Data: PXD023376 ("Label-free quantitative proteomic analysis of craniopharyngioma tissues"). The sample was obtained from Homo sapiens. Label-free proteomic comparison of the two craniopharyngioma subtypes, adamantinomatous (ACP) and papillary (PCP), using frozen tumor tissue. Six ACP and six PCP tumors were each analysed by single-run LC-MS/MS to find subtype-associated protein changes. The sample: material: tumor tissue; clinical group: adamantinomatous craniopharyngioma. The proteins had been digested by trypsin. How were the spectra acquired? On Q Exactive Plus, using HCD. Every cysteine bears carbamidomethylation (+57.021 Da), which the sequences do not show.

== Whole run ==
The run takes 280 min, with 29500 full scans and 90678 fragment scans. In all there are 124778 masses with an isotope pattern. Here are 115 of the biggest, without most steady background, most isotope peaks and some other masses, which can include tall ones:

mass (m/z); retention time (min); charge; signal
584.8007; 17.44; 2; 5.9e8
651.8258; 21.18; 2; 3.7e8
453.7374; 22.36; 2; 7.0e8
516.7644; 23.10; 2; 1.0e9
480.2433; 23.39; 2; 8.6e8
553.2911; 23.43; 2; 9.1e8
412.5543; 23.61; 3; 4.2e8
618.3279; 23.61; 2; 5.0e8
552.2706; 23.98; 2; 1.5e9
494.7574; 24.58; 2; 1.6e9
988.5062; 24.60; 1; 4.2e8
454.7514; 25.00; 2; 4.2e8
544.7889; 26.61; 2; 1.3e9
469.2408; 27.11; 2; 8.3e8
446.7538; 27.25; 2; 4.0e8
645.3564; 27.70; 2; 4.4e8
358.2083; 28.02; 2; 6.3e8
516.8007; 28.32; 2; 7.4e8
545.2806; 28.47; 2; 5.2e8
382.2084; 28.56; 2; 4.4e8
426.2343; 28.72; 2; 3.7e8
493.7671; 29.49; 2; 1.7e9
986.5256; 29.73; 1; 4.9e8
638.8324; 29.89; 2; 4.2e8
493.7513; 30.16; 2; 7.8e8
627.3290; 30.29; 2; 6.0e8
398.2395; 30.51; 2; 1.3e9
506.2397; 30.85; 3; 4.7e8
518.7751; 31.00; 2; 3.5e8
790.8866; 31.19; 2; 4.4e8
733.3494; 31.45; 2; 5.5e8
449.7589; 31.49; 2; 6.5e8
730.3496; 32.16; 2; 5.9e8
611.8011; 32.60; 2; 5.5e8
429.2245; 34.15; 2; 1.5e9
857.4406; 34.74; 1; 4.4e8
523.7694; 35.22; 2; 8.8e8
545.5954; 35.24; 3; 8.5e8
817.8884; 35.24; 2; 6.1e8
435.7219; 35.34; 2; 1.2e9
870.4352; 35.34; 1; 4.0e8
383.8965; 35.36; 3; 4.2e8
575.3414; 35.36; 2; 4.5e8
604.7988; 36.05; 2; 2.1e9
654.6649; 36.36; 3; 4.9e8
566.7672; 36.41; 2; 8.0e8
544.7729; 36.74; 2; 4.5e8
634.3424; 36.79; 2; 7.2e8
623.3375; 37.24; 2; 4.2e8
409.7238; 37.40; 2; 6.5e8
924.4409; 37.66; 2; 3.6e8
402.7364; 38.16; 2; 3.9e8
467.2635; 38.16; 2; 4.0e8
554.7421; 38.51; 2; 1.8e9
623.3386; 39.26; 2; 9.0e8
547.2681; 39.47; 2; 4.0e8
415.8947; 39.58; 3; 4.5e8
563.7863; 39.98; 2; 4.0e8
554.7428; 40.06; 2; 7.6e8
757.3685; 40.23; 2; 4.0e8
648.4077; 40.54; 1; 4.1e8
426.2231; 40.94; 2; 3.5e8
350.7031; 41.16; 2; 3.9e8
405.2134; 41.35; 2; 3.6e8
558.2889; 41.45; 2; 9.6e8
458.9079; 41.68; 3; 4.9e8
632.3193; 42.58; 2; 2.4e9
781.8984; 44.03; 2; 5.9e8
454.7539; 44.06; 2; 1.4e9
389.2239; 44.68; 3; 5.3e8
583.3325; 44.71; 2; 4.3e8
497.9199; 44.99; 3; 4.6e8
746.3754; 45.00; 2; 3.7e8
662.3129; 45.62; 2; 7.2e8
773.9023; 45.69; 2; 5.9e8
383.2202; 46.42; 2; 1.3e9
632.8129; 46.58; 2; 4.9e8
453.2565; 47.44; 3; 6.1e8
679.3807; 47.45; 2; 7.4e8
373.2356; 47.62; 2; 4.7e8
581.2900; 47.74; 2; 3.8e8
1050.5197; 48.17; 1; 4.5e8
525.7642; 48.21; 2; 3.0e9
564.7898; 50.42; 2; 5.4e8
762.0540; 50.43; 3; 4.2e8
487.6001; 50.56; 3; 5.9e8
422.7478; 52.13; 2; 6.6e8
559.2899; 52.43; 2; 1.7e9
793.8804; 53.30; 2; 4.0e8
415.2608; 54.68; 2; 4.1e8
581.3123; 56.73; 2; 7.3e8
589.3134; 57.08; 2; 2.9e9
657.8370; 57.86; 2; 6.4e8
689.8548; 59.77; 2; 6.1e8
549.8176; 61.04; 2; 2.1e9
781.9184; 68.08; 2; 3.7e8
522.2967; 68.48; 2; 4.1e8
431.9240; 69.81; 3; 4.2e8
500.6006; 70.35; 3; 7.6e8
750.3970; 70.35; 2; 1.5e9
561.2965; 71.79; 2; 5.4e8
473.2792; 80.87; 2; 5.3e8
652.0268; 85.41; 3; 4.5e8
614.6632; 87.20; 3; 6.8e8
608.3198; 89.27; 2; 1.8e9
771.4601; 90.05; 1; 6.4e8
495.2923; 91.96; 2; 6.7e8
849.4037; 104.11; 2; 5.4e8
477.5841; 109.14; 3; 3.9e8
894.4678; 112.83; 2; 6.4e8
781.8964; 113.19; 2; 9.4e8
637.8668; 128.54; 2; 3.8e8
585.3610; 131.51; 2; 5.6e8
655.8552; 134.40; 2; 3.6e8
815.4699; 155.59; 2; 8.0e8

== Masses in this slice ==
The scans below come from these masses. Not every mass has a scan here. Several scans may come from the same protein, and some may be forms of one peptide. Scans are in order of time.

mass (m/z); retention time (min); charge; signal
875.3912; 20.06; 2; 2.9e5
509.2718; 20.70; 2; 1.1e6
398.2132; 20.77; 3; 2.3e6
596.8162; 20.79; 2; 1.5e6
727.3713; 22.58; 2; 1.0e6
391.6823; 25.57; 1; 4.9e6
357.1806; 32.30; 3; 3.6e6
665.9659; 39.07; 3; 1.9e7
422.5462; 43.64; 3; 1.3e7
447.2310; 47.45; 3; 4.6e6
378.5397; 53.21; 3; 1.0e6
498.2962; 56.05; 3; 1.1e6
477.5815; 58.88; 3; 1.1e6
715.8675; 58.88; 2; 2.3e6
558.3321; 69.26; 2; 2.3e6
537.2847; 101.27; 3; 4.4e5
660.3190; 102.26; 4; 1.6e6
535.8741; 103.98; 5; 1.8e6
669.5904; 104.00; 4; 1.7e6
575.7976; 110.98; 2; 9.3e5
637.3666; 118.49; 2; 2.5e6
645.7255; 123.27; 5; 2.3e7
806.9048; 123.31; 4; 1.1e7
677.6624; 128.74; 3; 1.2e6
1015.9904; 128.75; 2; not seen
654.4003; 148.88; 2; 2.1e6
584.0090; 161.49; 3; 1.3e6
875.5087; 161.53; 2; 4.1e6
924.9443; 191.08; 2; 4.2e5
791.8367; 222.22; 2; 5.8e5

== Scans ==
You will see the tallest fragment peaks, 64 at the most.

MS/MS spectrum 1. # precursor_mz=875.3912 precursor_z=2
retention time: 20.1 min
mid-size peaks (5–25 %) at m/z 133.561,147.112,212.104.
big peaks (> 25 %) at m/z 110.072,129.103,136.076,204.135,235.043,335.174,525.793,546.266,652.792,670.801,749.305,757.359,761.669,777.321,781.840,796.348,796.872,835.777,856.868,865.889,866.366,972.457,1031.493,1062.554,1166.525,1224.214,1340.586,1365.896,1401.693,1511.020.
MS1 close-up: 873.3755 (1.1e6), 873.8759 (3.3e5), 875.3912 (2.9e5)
Assigned peaks: 110.072 Imm-H, 129.103 y1-H2O, 136.076 Imm-Y, 147.112 y1, 204.135 y2, 335.174 y3, 546.266 y5, 670.801 y14++, 757.359 y8, 777.321 b8, 865.889 parent-H2O++, 866.366 parent-NH3++, 972.457 y10, 1166.525 y12, 1340.586 y14
Ranking:
1. SASYSSGHSQGPGPNMGK picked at isotope +1 (confidence 0.90)
Protein: Apelin receptor (APLNR, P35414)

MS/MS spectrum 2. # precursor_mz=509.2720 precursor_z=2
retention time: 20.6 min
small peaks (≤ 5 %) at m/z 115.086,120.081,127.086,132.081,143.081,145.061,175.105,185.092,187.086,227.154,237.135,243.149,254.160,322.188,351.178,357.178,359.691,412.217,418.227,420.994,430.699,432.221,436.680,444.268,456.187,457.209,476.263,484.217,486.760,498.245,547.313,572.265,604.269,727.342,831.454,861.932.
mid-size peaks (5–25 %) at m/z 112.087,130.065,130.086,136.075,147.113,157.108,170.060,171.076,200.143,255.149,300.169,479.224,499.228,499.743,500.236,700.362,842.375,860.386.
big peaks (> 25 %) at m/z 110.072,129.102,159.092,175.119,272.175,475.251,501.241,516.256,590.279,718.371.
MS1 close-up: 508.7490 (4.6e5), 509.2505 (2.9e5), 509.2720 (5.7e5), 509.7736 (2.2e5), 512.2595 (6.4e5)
Assigned peaks: 129.102 y1-H2O, 130.086 y1-NH3, 147.113 y1, 159.092 Imm-W, 272.175 a2, 300.169 b2, 351.178 y7-NH3++, 359.691 y7++, 418.227 y4, 475.251 y5, 572.265 y6-H2O, 590.279 y6, 700.362 y7-H2O, 718.371 y7, 831.454 y8
Ranking:
1. WIKDGPSSK (confidence 0.99)
Protein: Tensin-3 (TNS3, Q68CZ2)
Further peaks fit a co-eluting peptide: RPFDPNDR (2+), giving 175.119 y1, 254.160 b2, 501.241 y4, 516.256 b4, 842.375 b7, 860.386 y7

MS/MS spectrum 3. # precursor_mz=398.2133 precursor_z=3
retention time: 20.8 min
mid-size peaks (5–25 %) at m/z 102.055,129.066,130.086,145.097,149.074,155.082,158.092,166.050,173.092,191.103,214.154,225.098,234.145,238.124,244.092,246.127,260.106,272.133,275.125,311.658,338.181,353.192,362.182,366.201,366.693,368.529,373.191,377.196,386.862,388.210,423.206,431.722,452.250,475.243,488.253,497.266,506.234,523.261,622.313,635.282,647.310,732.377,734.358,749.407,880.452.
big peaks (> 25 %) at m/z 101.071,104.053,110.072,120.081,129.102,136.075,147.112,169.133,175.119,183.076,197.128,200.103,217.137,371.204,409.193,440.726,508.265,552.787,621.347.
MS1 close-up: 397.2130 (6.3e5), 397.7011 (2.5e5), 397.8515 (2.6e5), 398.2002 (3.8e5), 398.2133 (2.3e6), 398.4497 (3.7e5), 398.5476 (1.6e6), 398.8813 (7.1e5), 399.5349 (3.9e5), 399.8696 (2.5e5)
Assigned peaks: 101.071 Imm-Q, 104.053 Imm-M, 110.072 Imm-H, 129.102 y1-H2O, 130.086 y1-NH3, 147.112 y1, 183.076 b2-NH3, 200.103 b2, 225.098 HS internal, 234.145 y2, 260.106 MQ internal, 275.125 HH internal, 353.192 y3-H2O, 366.201 y6-H2O++, 366.693 y6-NH3++, 371.204 y3, 373.191 QIM internal, 388.210 LHH internal, 431.722 y7-H2O++, 440.726 y7++, 475.243 LHHS internal, 497.266 y8++, 508.265 y4, 552.787 y9-NH3++, 621.347 y5, 732.377 y6-NH3, 749.407 y6, 880.452 y7
Ranking:
1. AQIMQLHHSK (confidence 0.99)
Protein: Superoxide dismutase [Mn], mitochondrial (SOD2, P04179)

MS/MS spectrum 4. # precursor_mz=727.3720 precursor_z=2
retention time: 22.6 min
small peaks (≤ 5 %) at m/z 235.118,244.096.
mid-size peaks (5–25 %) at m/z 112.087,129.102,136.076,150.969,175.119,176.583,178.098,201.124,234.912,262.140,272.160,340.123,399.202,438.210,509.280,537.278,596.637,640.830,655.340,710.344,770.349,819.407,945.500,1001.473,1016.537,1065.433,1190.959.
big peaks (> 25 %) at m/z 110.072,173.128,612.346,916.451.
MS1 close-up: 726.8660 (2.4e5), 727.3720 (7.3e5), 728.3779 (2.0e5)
Assigned peaks: 110.072 Imm-H, 129.102 y1-H2O, 136.076 Imm-Y, 173.128 a2, 201.124 b2, 235.118 HP internal, 262.140 y2, 272.160 b3, 340.123 SHD internal, 399.202 y3, 509.280 a6, 537.278 b6, 819.407 y7, 916.451 y8
Ranking:
1. SLAAGHPGYISHDK picked at isotope +1 (confidence 0.85)
2. something else (confidence 0.15)
Protein: Folliculin (FLCN, Q8NFG4)

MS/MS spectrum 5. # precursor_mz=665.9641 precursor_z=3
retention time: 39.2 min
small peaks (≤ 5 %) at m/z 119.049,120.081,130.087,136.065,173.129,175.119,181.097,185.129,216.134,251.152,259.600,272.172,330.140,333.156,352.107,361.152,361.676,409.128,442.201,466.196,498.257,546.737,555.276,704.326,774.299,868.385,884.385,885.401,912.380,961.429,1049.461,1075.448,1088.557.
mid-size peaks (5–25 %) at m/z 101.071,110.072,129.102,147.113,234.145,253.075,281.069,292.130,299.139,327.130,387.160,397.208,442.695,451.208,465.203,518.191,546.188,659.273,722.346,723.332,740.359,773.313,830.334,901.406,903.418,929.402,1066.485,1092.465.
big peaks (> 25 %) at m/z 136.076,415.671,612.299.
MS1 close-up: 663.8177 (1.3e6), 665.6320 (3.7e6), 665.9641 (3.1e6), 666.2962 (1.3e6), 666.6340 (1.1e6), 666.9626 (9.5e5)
Assigned peaks: none made
Ranking: none found

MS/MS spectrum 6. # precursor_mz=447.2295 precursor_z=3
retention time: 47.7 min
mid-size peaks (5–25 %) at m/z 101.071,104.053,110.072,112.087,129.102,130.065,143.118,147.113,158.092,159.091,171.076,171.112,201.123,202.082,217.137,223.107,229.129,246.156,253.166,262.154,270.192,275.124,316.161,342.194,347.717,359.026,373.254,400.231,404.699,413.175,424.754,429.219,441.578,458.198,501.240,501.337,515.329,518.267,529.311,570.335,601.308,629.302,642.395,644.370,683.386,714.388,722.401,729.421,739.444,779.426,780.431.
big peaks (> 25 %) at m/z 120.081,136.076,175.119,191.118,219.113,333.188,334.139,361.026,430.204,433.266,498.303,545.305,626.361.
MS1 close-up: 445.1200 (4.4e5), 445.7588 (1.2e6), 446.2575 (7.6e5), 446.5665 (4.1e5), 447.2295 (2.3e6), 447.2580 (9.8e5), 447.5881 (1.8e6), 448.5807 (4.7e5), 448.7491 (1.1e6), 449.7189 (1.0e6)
Assigned peaks: 110.072 Imm-H, 112.087 Imm-R-NH3, 120.081 Imm-F, 158.092 y1-NH3, 159.091 Imm-W, 175.119 y1, 275.124 b2, 373.254 y3, 545.305 y5, 601.308 y10++, 626.361 y6-H2O, 644.370 y6
Ranking:
1. HHSFWVGDVVR picked at isotope +1 (confidence 0.99)
Protein: E3 ubiquitin-protein ligase MIB2 (MIB2, Q96AX9)

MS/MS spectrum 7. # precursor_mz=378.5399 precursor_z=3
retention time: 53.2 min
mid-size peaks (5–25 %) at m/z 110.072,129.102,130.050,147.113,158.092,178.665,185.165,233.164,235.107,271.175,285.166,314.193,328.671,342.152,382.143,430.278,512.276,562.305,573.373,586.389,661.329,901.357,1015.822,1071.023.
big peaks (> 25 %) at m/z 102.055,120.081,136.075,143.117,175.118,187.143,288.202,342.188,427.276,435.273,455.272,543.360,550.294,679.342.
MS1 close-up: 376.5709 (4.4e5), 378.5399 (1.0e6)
Assigned peaks: 102.055 Imm-E, 120.081 Imm-F, 158.092 y1-NH3, 175.118 y1, 271.175 y2-NH3, 285.166 b2, 288.202 y2, 314.193 a3, 342.188 b3, 427.276 a4, 435.273 y3, 455.272 b4, 550.294 y4, 661.329 y5-H2O, 679.342 y5
Ranking:
1. RQGLEDFLR (confidence 0.99)
Protein: Sorting nexin-10 (SNX10, Q9Y5X0)

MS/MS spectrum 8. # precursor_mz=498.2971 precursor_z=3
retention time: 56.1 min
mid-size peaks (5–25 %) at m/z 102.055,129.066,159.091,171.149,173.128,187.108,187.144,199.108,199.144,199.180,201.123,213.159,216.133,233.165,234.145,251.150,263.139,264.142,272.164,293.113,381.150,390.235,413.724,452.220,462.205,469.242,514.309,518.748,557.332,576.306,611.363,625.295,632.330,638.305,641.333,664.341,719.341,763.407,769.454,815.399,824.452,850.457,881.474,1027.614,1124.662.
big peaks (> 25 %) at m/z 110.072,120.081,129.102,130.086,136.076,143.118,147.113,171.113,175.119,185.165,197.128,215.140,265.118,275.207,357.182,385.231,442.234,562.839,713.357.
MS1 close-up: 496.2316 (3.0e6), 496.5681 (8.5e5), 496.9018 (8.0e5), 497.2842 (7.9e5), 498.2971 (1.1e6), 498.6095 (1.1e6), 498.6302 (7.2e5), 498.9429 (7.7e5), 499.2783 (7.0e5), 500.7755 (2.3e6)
Assigned peaks: 129.102 y1-H2O, 130.086 y1-NH3, 143.118 a2, 147.113 y1, 171.113 b2, 187.108 y3-NH3++, 272.164 b3, 275.207 y2, 390.235 y3, 514.309 y9++, 562.839 y10++, 611.363 y11++, 1027.614 y9, 1124.662 y10
Ranking:
1. VATPPPSVLQLN(deam)KK (confidence 0.98)
Protein: Tensin-3 (TNS3, Q68CZ2)

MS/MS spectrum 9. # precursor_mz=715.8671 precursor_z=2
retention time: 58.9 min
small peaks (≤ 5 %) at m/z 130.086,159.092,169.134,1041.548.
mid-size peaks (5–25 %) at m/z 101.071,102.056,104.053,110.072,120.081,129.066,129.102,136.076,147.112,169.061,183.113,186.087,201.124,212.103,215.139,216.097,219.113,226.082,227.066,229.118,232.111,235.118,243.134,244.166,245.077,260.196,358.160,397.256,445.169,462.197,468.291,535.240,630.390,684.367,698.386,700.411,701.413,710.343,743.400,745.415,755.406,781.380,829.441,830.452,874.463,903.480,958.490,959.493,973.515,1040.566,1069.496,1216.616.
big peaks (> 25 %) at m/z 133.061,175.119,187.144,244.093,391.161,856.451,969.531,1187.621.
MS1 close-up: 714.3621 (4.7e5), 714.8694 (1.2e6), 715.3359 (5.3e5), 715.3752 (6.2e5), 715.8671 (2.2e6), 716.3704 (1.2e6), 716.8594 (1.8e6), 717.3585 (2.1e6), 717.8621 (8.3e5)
Assigned peaks: 101.071 Imm-Q, 102.056 Imm-E, 110.072 Imm-H, 120.081 Imm-F, 129.102 y1-H2O, 130.086 y1-NH3, 147.112 y1, 187.144 LT-CO internal, 215.139 LT internal, 216.097 a2, 219.113 FA internal, 226.082 b2-H2O, 227.066 b2-NH3, 244.093 b2, 260.196 y2, 391.161 b3, 397.256 y3, 445.169 b4-NH3, 462.197 b4, 468.291 y4, 684.367 y6, 755.406 y7, 856.451 y8, 969.531 y9, 1040.566 y10
Ranking:
1. DQFALTASEAHLK (confidence 0.99)
Protein: FERM domain-containing protein 6 (FRMD6, Q96NE9)

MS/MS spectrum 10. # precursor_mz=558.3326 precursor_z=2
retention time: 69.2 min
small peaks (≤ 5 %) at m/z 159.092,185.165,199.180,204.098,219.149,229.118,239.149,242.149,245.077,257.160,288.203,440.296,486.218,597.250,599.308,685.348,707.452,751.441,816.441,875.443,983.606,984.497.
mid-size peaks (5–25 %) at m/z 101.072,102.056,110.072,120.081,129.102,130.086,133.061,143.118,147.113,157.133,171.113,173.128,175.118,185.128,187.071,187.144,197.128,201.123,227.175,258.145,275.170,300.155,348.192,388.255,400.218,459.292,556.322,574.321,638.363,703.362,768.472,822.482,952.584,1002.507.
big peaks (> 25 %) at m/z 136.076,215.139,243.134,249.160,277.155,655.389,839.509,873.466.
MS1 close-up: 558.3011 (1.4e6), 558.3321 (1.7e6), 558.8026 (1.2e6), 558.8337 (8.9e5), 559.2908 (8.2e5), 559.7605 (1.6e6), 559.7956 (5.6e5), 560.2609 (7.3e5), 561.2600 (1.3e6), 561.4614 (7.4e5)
Assigned peaks: 133.061 y1, 136.076 Imm-Y, 143.118 VA-CO internal, 157.133 LA-CO internal, 171.113 VA internal, 185.128 LA internal, 187.071 y2-NH3, 197.128 PV internal, 204.098 y2, 249.160 a2, 277.155 b2, 348.192 b3, 400.218 y4, 440.296 AIVR internal, 556.322 y5, 638.363 y6-NH3, 655.389 y6, 751.441 y7-NH3, 768.472 y7, 822.482 y8-NH3, 839.509 y8, 983.606 b9
Ranking:
1. YLAIVRPVAN (confidence 0.99)
Protein: Apelin receptor (APLNR, P35414)

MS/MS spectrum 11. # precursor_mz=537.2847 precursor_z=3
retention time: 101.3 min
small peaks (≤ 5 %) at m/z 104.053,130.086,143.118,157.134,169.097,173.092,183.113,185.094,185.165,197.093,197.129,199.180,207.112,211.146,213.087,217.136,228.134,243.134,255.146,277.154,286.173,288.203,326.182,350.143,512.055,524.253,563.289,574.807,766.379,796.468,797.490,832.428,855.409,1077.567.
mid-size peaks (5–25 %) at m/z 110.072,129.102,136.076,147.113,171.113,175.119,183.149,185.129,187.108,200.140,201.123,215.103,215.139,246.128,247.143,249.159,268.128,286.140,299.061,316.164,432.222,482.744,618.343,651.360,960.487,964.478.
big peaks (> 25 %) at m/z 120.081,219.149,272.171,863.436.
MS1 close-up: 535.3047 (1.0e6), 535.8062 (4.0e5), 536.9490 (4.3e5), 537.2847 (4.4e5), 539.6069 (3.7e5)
Assigned peaks: none made
Ranking: unknown

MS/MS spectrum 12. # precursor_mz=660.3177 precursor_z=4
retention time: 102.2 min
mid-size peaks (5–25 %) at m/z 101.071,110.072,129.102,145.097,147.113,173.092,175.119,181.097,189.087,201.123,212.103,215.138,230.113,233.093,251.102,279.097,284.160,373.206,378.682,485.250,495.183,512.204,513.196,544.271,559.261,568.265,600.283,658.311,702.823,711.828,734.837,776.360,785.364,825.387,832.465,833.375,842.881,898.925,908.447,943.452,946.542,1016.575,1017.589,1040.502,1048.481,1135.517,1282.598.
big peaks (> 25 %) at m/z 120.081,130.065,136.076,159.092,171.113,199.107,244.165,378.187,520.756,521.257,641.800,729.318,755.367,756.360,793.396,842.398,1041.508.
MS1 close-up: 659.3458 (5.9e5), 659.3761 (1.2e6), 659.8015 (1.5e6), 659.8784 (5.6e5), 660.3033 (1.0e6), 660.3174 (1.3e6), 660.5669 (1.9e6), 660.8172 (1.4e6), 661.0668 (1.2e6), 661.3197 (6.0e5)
Assigned peaks: 110.072 Imm-H, 120.081 Imm-F, 129.102 y1-H2O, 147.113 y1, 159.092 Imm-W, 244.165 y2, 373.206 y3, 378.187 y8++, 485.250 HSIF internal, 512.204 PNGGGE internal, 544.271 y6, 559.261 b11-H2O++, 568.265 b11++, 641.800 b12++, 658.311 y7, 734.837 b13++, 755.367 y8, 776.360 b14-H2O++, 785.364 b14++, 833.375 b15-H2O++, 842.398 y9, 898.925 b16++, 1135.517 b11, 1282.598 b12
Ranking:
1. FN(deam)GGGHINHSIFWTNLSPNGGGEPK (confidence 0.85)
2. FNGGGHIN(deam)HSIFWTNLSPNGGGEPK (confidence 0.05)
Same sequence; the site is what is uncertain.
Protein: Superoxide dismutase [Mn], mitochondrial (SOD2, P04179)

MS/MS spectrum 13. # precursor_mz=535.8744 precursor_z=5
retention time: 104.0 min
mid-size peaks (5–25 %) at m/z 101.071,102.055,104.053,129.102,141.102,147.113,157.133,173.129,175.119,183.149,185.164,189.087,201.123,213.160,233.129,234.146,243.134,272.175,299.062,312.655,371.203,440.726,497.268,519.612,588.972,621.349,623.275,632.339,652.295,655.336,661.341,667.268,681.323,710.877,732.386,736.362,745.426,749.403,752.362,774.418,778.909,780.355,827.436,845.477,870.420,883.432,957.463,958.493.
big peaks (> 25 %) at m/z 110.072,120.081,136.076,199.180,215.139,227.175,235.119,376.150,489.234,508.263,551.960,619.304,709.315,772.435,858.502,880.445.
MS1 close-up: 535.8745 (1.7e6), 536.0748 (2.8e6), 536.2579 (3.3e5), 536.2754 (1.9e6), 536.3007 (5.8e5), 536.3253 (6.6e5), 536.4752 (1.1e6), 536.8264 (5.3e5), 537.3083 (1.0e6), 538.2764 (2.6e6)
Against scan 3, the neutral mass is about 1482.72 Da heavier. The peaks in common include scan 3's y2, y3, y4, y5, y6, y7, y7++ and y8++.
Assigned peaks: 101.071 Imm-Q, 102.055 Imm-E, 104.053 Imm-M, 110.072 Imm-H, 129.102 y1-H2O, 136.076 Imm-Y, 147.113 y1, 183.149 a2, 215.139 LE-CO internal, 234.146 y2, 235.119 PH internal, 243.134 LE internal, 371.203 y3, 376.150 PYD internal, 440.726 y7++, 489.234 b4, 497.268 y8++, 508.263 y4, 519.612 y13+++, 551.960 y14+++, 621.349 y5, 652.295 b5, 661.341 PHINAQ internal, 667.268 PYDYGA internal, 681.323 a6, 709.315 b6, 749.403 y6, 752.362 a7, 778.909 y13++, 780.355 b7, 827.436 y14++, 880.445 y7
Ranking:
1. LPYDYGALEPHINAQIMQLHHSK (confidence 0.99)
Protein: Superoxide dismutase [Mn], mitochondrial (SOD2, P04179)

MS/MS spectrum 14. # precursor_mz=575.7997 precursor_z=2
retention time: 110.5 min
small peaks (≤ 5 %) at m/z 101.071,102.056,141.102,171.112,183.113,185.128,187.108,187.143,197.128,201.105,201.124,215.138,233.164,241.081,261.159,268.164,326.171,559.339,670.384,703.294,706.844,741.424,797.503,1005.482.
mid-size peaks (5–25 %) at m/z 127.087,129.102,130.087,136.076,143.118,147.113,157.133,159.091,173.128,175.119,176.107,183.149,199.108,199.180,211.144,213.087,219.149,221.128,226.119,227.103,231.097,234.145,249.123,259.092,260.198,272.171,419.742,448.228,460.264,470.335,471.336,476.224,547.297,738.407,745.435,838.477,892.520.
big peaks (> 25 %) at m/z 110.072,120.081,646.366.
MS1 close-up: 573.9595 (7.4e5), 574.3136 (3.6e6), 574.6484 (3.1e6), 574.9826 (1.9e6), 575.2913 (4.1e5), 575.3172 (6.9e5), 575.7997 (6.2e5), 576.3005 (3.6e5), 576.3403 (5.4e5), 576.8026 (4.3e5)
Assigned peaks: 102.056 a1, 120.081 Imm-F, 159.091 Imm-W, 175.119 y1, 231.097 a2, 241.081 b2-H2O, 259.092 b2, 460.264 y3, 559.339 y4, 646.366 y5, 745.435 y6
Ranking:
1. EEFVSVWVR (confidence 0.99)
Protein: Sorting nexin-10 (SNX10, Q9Y5X0)

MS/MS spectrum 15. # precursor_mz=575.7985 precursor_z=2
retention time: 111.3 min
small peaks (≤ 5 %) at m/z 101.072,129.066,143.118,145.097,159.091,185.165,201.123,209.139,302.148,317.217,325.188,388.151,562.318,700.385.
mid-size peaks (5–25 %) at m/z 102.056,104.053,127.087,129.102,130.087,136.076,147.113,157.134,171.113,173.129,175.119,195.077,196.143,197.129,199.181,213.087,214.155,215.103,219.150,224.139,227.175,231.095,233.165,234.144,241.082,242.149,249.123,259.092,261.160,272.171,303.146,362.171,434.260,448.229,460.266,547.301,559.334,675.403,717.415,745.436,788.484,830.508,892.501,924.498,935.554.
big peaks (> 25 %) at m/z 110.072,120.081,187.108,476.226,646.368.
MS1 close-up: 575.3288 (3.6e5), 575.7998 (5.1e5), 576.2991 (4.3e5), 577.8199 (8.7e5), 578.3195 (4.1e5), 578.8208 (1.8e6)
The same precursor as scan 14. Recurring here: scan 14's b2, y1, y3, y4, y5 and y6.
Assigned peaks: 102.056 a1, 120.081 Imm-F, 159.091 Imm-W, 175.119 y1, 231.095 a2, 241.082 b2-H2O, 259.092 b2, 388.151 b3-H2O, 460.266 y3, 559.334 y4, 646.368 y5, 745.436 y6, 892.501 y7
Ranking:
1. EEFVSVWVR (confidence 0.99)
Protein: Sorting nexin-10 (SNX10, Q9Y5X0)
Further peaks fit a co-eluting peptide: DVFIIQTVSK (2+), giving 147.113 y1, 215.103 b2, 234.144 y2, 362.171 b3, 434.260 y4, 562.318 y5, 675.403 y6, 788.484 y7, 935.554 y8

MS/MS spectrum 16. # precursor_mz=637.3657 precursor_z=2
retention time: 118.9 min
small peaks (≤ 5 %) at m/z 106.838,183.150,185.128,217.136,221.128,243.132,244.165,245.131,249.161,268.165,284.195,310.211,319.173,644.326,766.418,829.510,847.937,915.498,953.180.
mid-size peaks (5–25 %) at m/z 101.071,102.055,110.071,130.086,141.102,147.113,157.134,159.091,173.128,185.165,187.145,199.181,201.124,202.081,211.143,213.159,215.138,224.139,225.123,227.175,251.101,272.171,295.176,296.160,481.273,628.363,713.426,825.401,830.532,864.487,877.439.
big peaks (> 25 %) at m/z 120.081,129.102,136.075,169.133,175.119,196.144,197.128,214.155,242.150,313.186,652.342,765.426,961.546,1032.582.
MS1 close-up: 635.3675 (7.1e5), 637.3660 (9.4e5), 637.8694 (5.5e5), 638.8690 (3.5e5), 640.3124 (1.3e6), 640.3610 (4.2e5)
Assigned peaks: 101.071 a1, 136.075 Imm-Y, 157.134 LA-CO internal, 169.133 PV-CO internal, 175.119 y1, 185.128 LA internal, 185.165 VL-CO internal, 197.128 PV internal, 213.159 VL internal, 214.155 a2, 224.139 b2-H2O, 225.123 b2-NH3, 242.150 b2, 268.165 APV internal, 295.176 b3-H2O, 296.160 b3-NH3, 310.211 PVL internal, 313.186 b3, 319.173 y3, 481.273 y9++, 628.363 parent-H2O++, 652.342 y6, 765.426 y7, 864.487 y8, 961.546 y9, 1032.582 y10
Ranking:
1. QLAPVLGYLGSR (confidence 0.99)
Protein: Superoxide dismutase [Mn], mitochondrial (SOD2, P04179)

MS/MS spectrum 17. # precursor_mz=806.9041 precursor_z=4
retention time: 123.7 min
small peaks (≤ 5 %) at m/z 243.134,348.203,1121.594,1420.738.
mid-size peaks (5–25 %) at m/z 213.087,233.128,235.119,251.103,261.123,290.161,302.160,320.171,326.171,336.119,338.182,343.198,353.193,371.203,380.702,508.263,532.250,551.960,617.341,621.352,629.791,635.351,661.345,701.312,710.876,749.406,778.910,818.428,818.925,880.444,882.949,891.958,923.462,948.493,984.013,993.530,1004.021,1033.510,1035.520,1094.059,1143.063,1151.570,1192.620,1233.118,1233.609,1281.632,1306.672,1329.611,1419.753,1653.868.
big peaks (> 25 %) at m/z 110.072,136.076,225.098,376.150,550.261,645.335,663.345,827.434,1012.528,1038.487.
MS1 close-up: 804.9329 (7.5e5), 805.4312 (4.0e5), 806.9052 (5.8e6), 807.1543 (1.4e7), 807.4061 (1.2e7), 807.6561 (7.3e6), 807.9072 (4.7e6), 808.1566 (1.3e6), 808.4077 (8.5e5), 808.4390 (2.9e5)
Against scan 13, this peptide measures about 549.25 Da heavier. The peaks in common include that scan's y3, y4, y5, y6, y7, y13++, y14++ and y14+++. Moved by the same mass: scan 13's b4 to 1038.487 (b9 here), b7 to 1329.611 (b12 here).
Assigned peaks: 110.072 Imm-H, 136.076 Imm-Y, 213.087 PD internal, 225.098 b2, 233.128 PY-CO internal, 235.119 PH internal, 243.134 LE internal, 261.123 PY internal, 320.171 b3-H2O, 326.171 LPD internal, 336.119 DYG internal, 338.182 b3, 348.203 PHI internal, 353.193 y3-H2O, 371.203 y3, 376.150 PYD internal, 380.702 b7++, 508.263 y4, 532.250 b5-H2O, 550.261 b5, 551.960 y14+++, 621.352 y5, 629.791 b11++, 635.351 a6, 645.335 b6-H2O, 661.345 PHINAQ internal, 663.345 b6, 701.312 PDLPYD internal, 749.406 y6, 778.910 y13++, 818.428 y14-H2O++, 818.925 y14-NH3++, 827.434 y14++, 880.444 y7, 882.949 y15-H2O++, 891.958 y15++, 923.462 b8, 948.493 y16++, 984.013 y17++, 993.530 y8, 1004.021 y18-NH3++, 1012.528 y18++, 1038.487 b9, 1094.059 y19++, 1121.594 y9, 1143.063 y20-NH3++, 1151.570 y20++, 1192.620 y10, 1281.632 y22++, 1306.672 y11, 1329.611 b12, 1419.753 y12, 1653.868 y14
Ranking:
1. HSLPDLPYDYGALEPHINAQIMQLHHSK (confidence 0.99)
Protein: Superoxide dismutase [Mn], mitochondrial (SOD2, P04179)

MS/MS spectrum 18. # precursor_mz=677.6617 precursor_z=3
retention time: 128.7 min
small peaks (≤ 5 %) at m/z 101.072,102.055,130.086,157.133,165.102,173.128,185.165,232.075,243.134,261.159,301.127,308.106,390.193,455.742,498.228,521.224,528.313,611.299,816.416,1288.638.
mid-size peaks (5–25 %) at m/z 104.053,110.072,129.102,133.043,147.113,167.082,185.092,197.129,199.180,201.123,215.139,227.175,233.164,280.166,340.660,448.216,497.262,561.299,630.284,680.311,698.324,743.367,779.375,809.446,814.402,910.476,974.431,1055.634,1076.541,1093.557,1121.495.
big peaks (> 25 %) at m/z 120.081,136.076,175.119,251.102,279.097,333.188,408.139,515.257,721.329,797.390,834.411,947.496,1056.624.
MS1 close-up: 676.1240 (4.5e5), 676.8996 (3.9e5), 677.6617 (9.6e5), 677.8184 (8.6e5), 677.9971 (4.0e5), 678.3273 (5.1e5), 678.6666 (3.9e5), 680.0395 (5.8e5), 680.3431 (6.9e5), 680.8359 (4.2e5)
Assigned peaks: 101.072 Imm-Q, 110.072 Imm-H, 120.081 Imm-F, 133.043 Imm-C(cam), 136.076 Imm-Y, 175.119 y1, 301.127 b2, 340.660 b6-H2O++, 390.193 b7-H2O++, 455.742 b8++, 498.228 y4-NH3, 515.257 y4, 611.299 b5, 630.284 y5, 680.311 b6-H2O, 698.324 b6, 743.367 y6, 779.375 b7-H2O, 797.390 b7, 814.402 y7, 910.476 b8, 974.431 y8, 1121.495 y9
Ranking:
1. HYPVNSVIFCALDPQDR (confidence 0.99)
Protein: Tensin-3 (TNS3, Q68CZ2)
Further peaks fit a co-eluting peptide: DYELLCLDGTR (2+), giving 279.097 b2, 333.188 y3, 408.139 b3, 448.216 y4, 521.224 b4, 561.299 y5, 721.329 y6, 834.411 y7, 947.496 y8, 1076.541 y9

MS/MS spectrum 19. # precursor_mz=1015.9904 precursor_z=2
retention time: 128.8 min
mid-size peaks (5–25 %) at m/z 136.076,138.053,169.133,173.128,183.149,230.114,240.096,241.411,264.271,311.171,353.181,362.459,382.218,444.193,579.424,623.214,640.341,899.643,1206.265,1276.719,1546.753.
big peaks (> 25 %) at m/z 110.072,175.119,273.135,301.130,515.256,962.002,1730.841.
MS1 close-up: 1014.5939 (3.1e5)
The same neutral mass as scan 18, in a different charge state and at about the same time. Recurring here: scan 18's b2, y1 and y4.
Assigned peaks: 110.072 Imm-H, 136.076 Imm-Y, 175.119 y1, 273.135 a2, 301.130 b2, 311.171 PVN internal, 515.256 y4, 1730.841 y15
Ranking:
1. HYPVNSVIFCALDPQDR (confidence 0.60)
2. something else (confidence 0.40)
Protein: Tensin-3 (TNS3, Q68CZ2), if the peptide is right

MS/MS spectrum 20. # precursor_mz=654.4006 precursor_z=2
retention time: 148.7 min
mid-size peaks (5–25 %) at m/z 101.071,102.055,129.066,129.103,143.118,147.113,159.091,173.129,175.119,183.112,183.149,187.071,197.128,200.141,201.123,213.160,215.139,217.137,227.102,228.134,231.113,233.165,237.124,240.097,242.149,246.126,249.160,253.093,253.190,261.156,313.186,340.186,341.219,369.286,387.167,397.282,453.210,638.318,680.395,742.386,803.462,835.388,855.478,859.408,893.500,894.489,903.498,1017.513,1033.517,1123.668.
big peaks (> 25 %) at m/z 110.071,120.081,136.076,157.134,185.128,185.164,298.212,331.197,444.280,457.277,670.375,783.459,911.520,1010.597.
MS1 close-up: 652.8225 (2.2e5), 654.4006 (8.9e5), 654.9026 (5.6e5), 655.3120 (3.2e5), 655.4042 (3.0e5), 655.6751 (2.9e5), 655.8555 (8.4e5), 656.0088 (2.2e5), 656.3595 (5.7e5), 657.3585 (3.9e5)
Assigned peaks: 101.071 Imm-Q, 102.055 Imm-E, 129.103 y1-H2O, 147.113 y1, 157.134 a2, 185.128 b2, 185.164 LV-CO internal, 200.141 VQ-CO internal, 213.160 LV internal, 227.102 PE internal, 228.134 VQ internal, 242.149 QL internal, 298.212 b3, 313.186 y3-H2O, 331.197 y3, 340.186 LPE internal, 341.219 LVQ internal, 369.286 a4, 397.282 b4, 444.280 y4, 670.375 y6, 783.459 y7, 893.500 y8-H2O, 894.489 y8-NH3, 911.520 y8, 1010.597 y9, 1123.668 y10
Ranking:
1. ALLVQLPELPSK (confidence 0.99)
Protein: Sorting nexin-10 (SNX10, Q9Y5X0)

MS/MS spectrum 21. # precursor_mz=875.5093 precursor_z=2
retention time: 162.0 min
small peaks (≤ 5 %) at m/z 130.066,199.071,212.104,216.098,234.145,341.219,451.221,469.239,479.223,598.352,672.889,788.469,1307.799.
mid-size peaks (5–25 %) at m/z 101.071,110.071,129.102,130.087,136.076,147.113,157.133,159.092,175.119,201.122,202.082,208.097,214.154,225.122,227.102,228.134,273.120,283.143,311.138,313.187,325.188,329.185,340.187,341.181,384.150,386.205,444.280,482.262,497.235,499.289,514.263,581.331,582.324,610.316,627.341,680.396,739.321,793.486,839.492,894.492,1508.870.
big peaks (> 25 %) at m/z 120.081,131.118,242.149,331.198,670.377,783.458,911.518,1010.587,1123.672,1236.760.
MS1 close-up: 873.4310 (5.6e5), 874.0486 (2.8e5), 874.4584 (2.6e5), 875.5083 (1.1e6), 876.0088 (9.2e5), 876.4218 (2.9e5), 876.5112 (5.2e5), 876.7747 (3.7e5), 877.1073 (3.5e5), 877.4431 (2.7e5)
Compared with scan 20, this peptide measures about 442.22 Da heavier. The peaks in common include scan 20's y1, y3, y4, y6, y7, y8, y9 and y10. Shifted by that mass: that scan's b2 to 627.341 (b6 here), b4 to 839.492 (b8 here).
Assigned peaks: 101.071 Imm-Q, 129.102 y1-H2O, 130.087 y1-NH3, 147.113 y1, 202.082 SN internal, 214.154 a2, 216.098 QS internal, 225.122 b2-NH3, 227.102 PE internal, 228.134 VQ internal, 234.145 y2, 242.149 b2, 273.120 SNA internal, 313.187 y3-H2O, 329.185 b3, 331.198 y3, 340.187 LPE internal, 341.219 LVQ internal, 386.205 SNAL internal, 444.280 y4, 497.235 b5-NH3, 514.263 b5, 610.316 b6-NH3, 627.341 b6, 670.377 y6, 783.458 y7, 839.492 b8, 894.492 y8-NH3, 911.518 y8, 1010.587 y9, 1123.672 y10, 1236.760 y11, 1307.799 y12, 1508.870 y14
Ranking:
1. LQSNALLVQLPELPSK (confidence 0.99)
Protein: Sorting nexin-10 (SNX10, Q9Y5X0)

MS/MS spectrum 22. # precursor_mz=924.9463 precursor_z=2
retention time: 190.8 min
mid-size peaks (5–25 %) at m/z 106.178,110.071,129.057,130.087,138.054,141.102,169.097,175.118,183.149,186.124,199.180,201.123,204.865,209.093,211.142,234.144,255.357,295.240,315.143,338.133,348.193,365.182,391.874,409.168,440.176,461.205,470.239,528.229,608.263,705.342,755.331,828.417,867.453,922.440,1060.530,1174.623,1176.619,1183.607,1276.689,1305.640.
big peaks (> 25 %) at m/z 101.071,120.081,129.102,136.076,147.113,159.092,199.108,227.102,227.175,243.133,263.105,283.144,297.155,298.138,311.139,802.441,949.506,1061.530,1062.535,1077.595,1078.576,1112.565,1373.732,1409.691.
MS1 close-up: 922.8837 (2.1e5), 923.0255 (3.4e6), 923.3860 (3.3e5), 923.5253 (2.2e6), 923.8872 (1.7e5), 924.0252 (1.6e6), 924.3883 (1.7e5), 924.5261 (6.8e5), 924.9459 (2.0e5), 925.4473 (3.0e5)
Assigned peaks: 120.081 Imm-F, 129.102 y1-H2O, 130.087 y1-NH3, 136.076 Imm-Y, 147.113 y1, 159.092 Imm-W, 234.144 y2, 283.144 a2, 298.138 PEA internal, 311.139 b2, 440.176 b3, 470.239 PSWV internal, 608.263 PEAYF internal, 705.342 y12++, 802.441 y7, 949.506 y8, 1112.565 y9, 1183.607 y10, 1409.691 y12
Ranking:
1. YFEPEAYFPSWVVSK (confidence 0.99)
Protein: FERM domain-containing protein 6 (FRMD6, Q96NE9)

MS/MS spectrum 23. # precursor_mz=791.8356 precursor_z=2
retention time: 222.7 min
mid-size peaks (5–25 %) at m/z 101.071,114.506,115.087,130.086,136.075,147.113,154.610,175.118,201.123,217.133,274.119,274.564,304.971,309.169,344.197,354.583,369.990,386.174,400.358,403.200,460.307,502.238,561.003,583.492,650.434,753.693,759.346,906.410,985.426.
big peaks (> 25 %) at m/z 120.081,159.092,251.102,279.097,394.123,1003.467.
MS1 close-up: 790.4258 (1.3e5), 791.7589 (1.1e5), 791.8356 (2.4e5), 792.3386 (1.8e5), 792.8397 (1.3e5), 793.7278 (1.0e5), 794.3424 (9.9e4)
Assigned peaks: 120.081 Imm-F, 130.086 y1-NH3, 136.075 Imm-Y, 147.113 y1, 159.092 Imm-W, 251.102 a2, 279.097 b2, 394.123 b3, 502.238 y8++, 759.346 y6, 906.410 y7, 1003.467 y8
Ranking:
1. DYDWPFGTFFCK (confidence 0.99)
Protein: Apelin receptor (APLNR, P35414)

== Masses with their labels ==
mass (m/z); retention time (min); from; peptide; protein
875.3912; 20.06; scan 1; SASYSSGHSQGPGPNMGK picked at isotope +1; APLNR
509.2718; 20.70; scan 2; WIKDGPSSK; TNS3
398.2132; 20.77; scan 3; AQIMQLHHSK; SOD2
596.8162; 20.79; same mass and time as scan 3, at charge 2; AQIMQLHHSK; SOD2
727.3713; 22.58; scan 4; SLAAGHPGYISHDK picked at isotope +1; FLCN
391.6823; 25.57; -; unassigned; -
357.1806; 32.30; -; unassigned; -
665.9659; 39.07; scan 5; unassigned; -
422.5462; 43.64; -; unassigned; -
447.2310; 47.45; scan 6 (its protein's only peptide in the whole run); HHSFWVGDVVR picked at isotope +1; MIB2 (rests on one peptide)
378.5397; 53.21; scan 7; RQGLEDFLR; SNX10
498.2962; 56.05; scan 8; VATPPPSVLQLN(deam)KK; TNS3
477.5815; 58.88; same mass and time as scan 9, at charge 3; DQFALTASEAHLK; FRMD6
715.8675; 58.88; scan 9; DQFALTASEAHLK; FRMD6
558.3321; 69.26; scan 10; YLAIVRPVAN; APLNR
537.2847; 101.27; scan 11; unassigned; -
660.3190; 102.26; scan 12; FN(deam)GGGHINHSIFWTNLSPNGGGEPK (site uncertain); SOD2
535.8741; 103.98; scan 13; LPYDYGALEPHINAQIMQLHHSK; SOD2
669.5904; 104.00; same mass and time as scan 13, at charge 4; LPYDYGALEPHINAQIMQLHHSK; SOD2
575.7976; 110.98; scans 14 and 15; EEFVSVWVR; SNX10
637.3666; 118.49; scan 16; QLAPVLGYLGSR; SOD2
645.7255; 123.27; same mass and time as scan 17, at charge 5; HSLPDLPYDYGALEPHINAQIMQLHHSK; SOD2
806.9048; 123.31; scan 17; HSLPDLPYDYGALEPHINAQIMQLHHSK; SOD2
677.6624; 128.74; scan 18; HYPVNSVIFCALDPQDR; TNS3
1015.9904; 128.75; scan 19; HYPVNSVIFCALDPQDR (uncertain); TNS3, if the peptide is right
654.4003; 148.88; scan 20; ALLVQLPELPSK; SNX10
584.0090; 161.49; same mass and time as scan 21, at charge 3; LQSNALLVQLPELPSK; SNX10
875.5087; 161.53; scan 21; LQSNALLVQLPELPSK; SNX10
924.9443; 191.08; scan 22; YFEPEAYFPSWVVSK; FRMD6
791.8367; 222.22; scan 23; DYDWPFGTFFCK; APLNR

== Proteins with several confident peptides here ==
- Scans 1, 10 and 23: 3 peptides of Apelin receptor (APLNR, P35414). These scans cover residues 92-103, 128-137 and 343-360 of its 380 residues.
- Scans 2, 8 and 18: 3 peptides of Tensin-3 (TNS3, Q68CZ2). These scans cover residues 1212-1225, 1372-1388 and 1390-1398 of its 1445 residues. Scan 19 may belong here too.
- Scans 3, 12, 13, 16 and 17: 5 peptides of Superoxide dismutase [Mn], mitochondrial (SOD2, P04179). These scans cover residues 12-23, 26-53 and 90-114 of its 222 residues.
- Scans 7, 14, 15, 20 and 21: 4 peptides of Sorting nexin-10 (SNX10, Q9Y5X0). These scans cover residues 8-16, 64-79 and 95-103 of its 201 residues.
- Scans 9 and 22: 2 peptides of FERM domain-containing protein 6 (FRMD6, Q96NE9). These scans cover residues 176-190 and 206-218 of its 622 residues.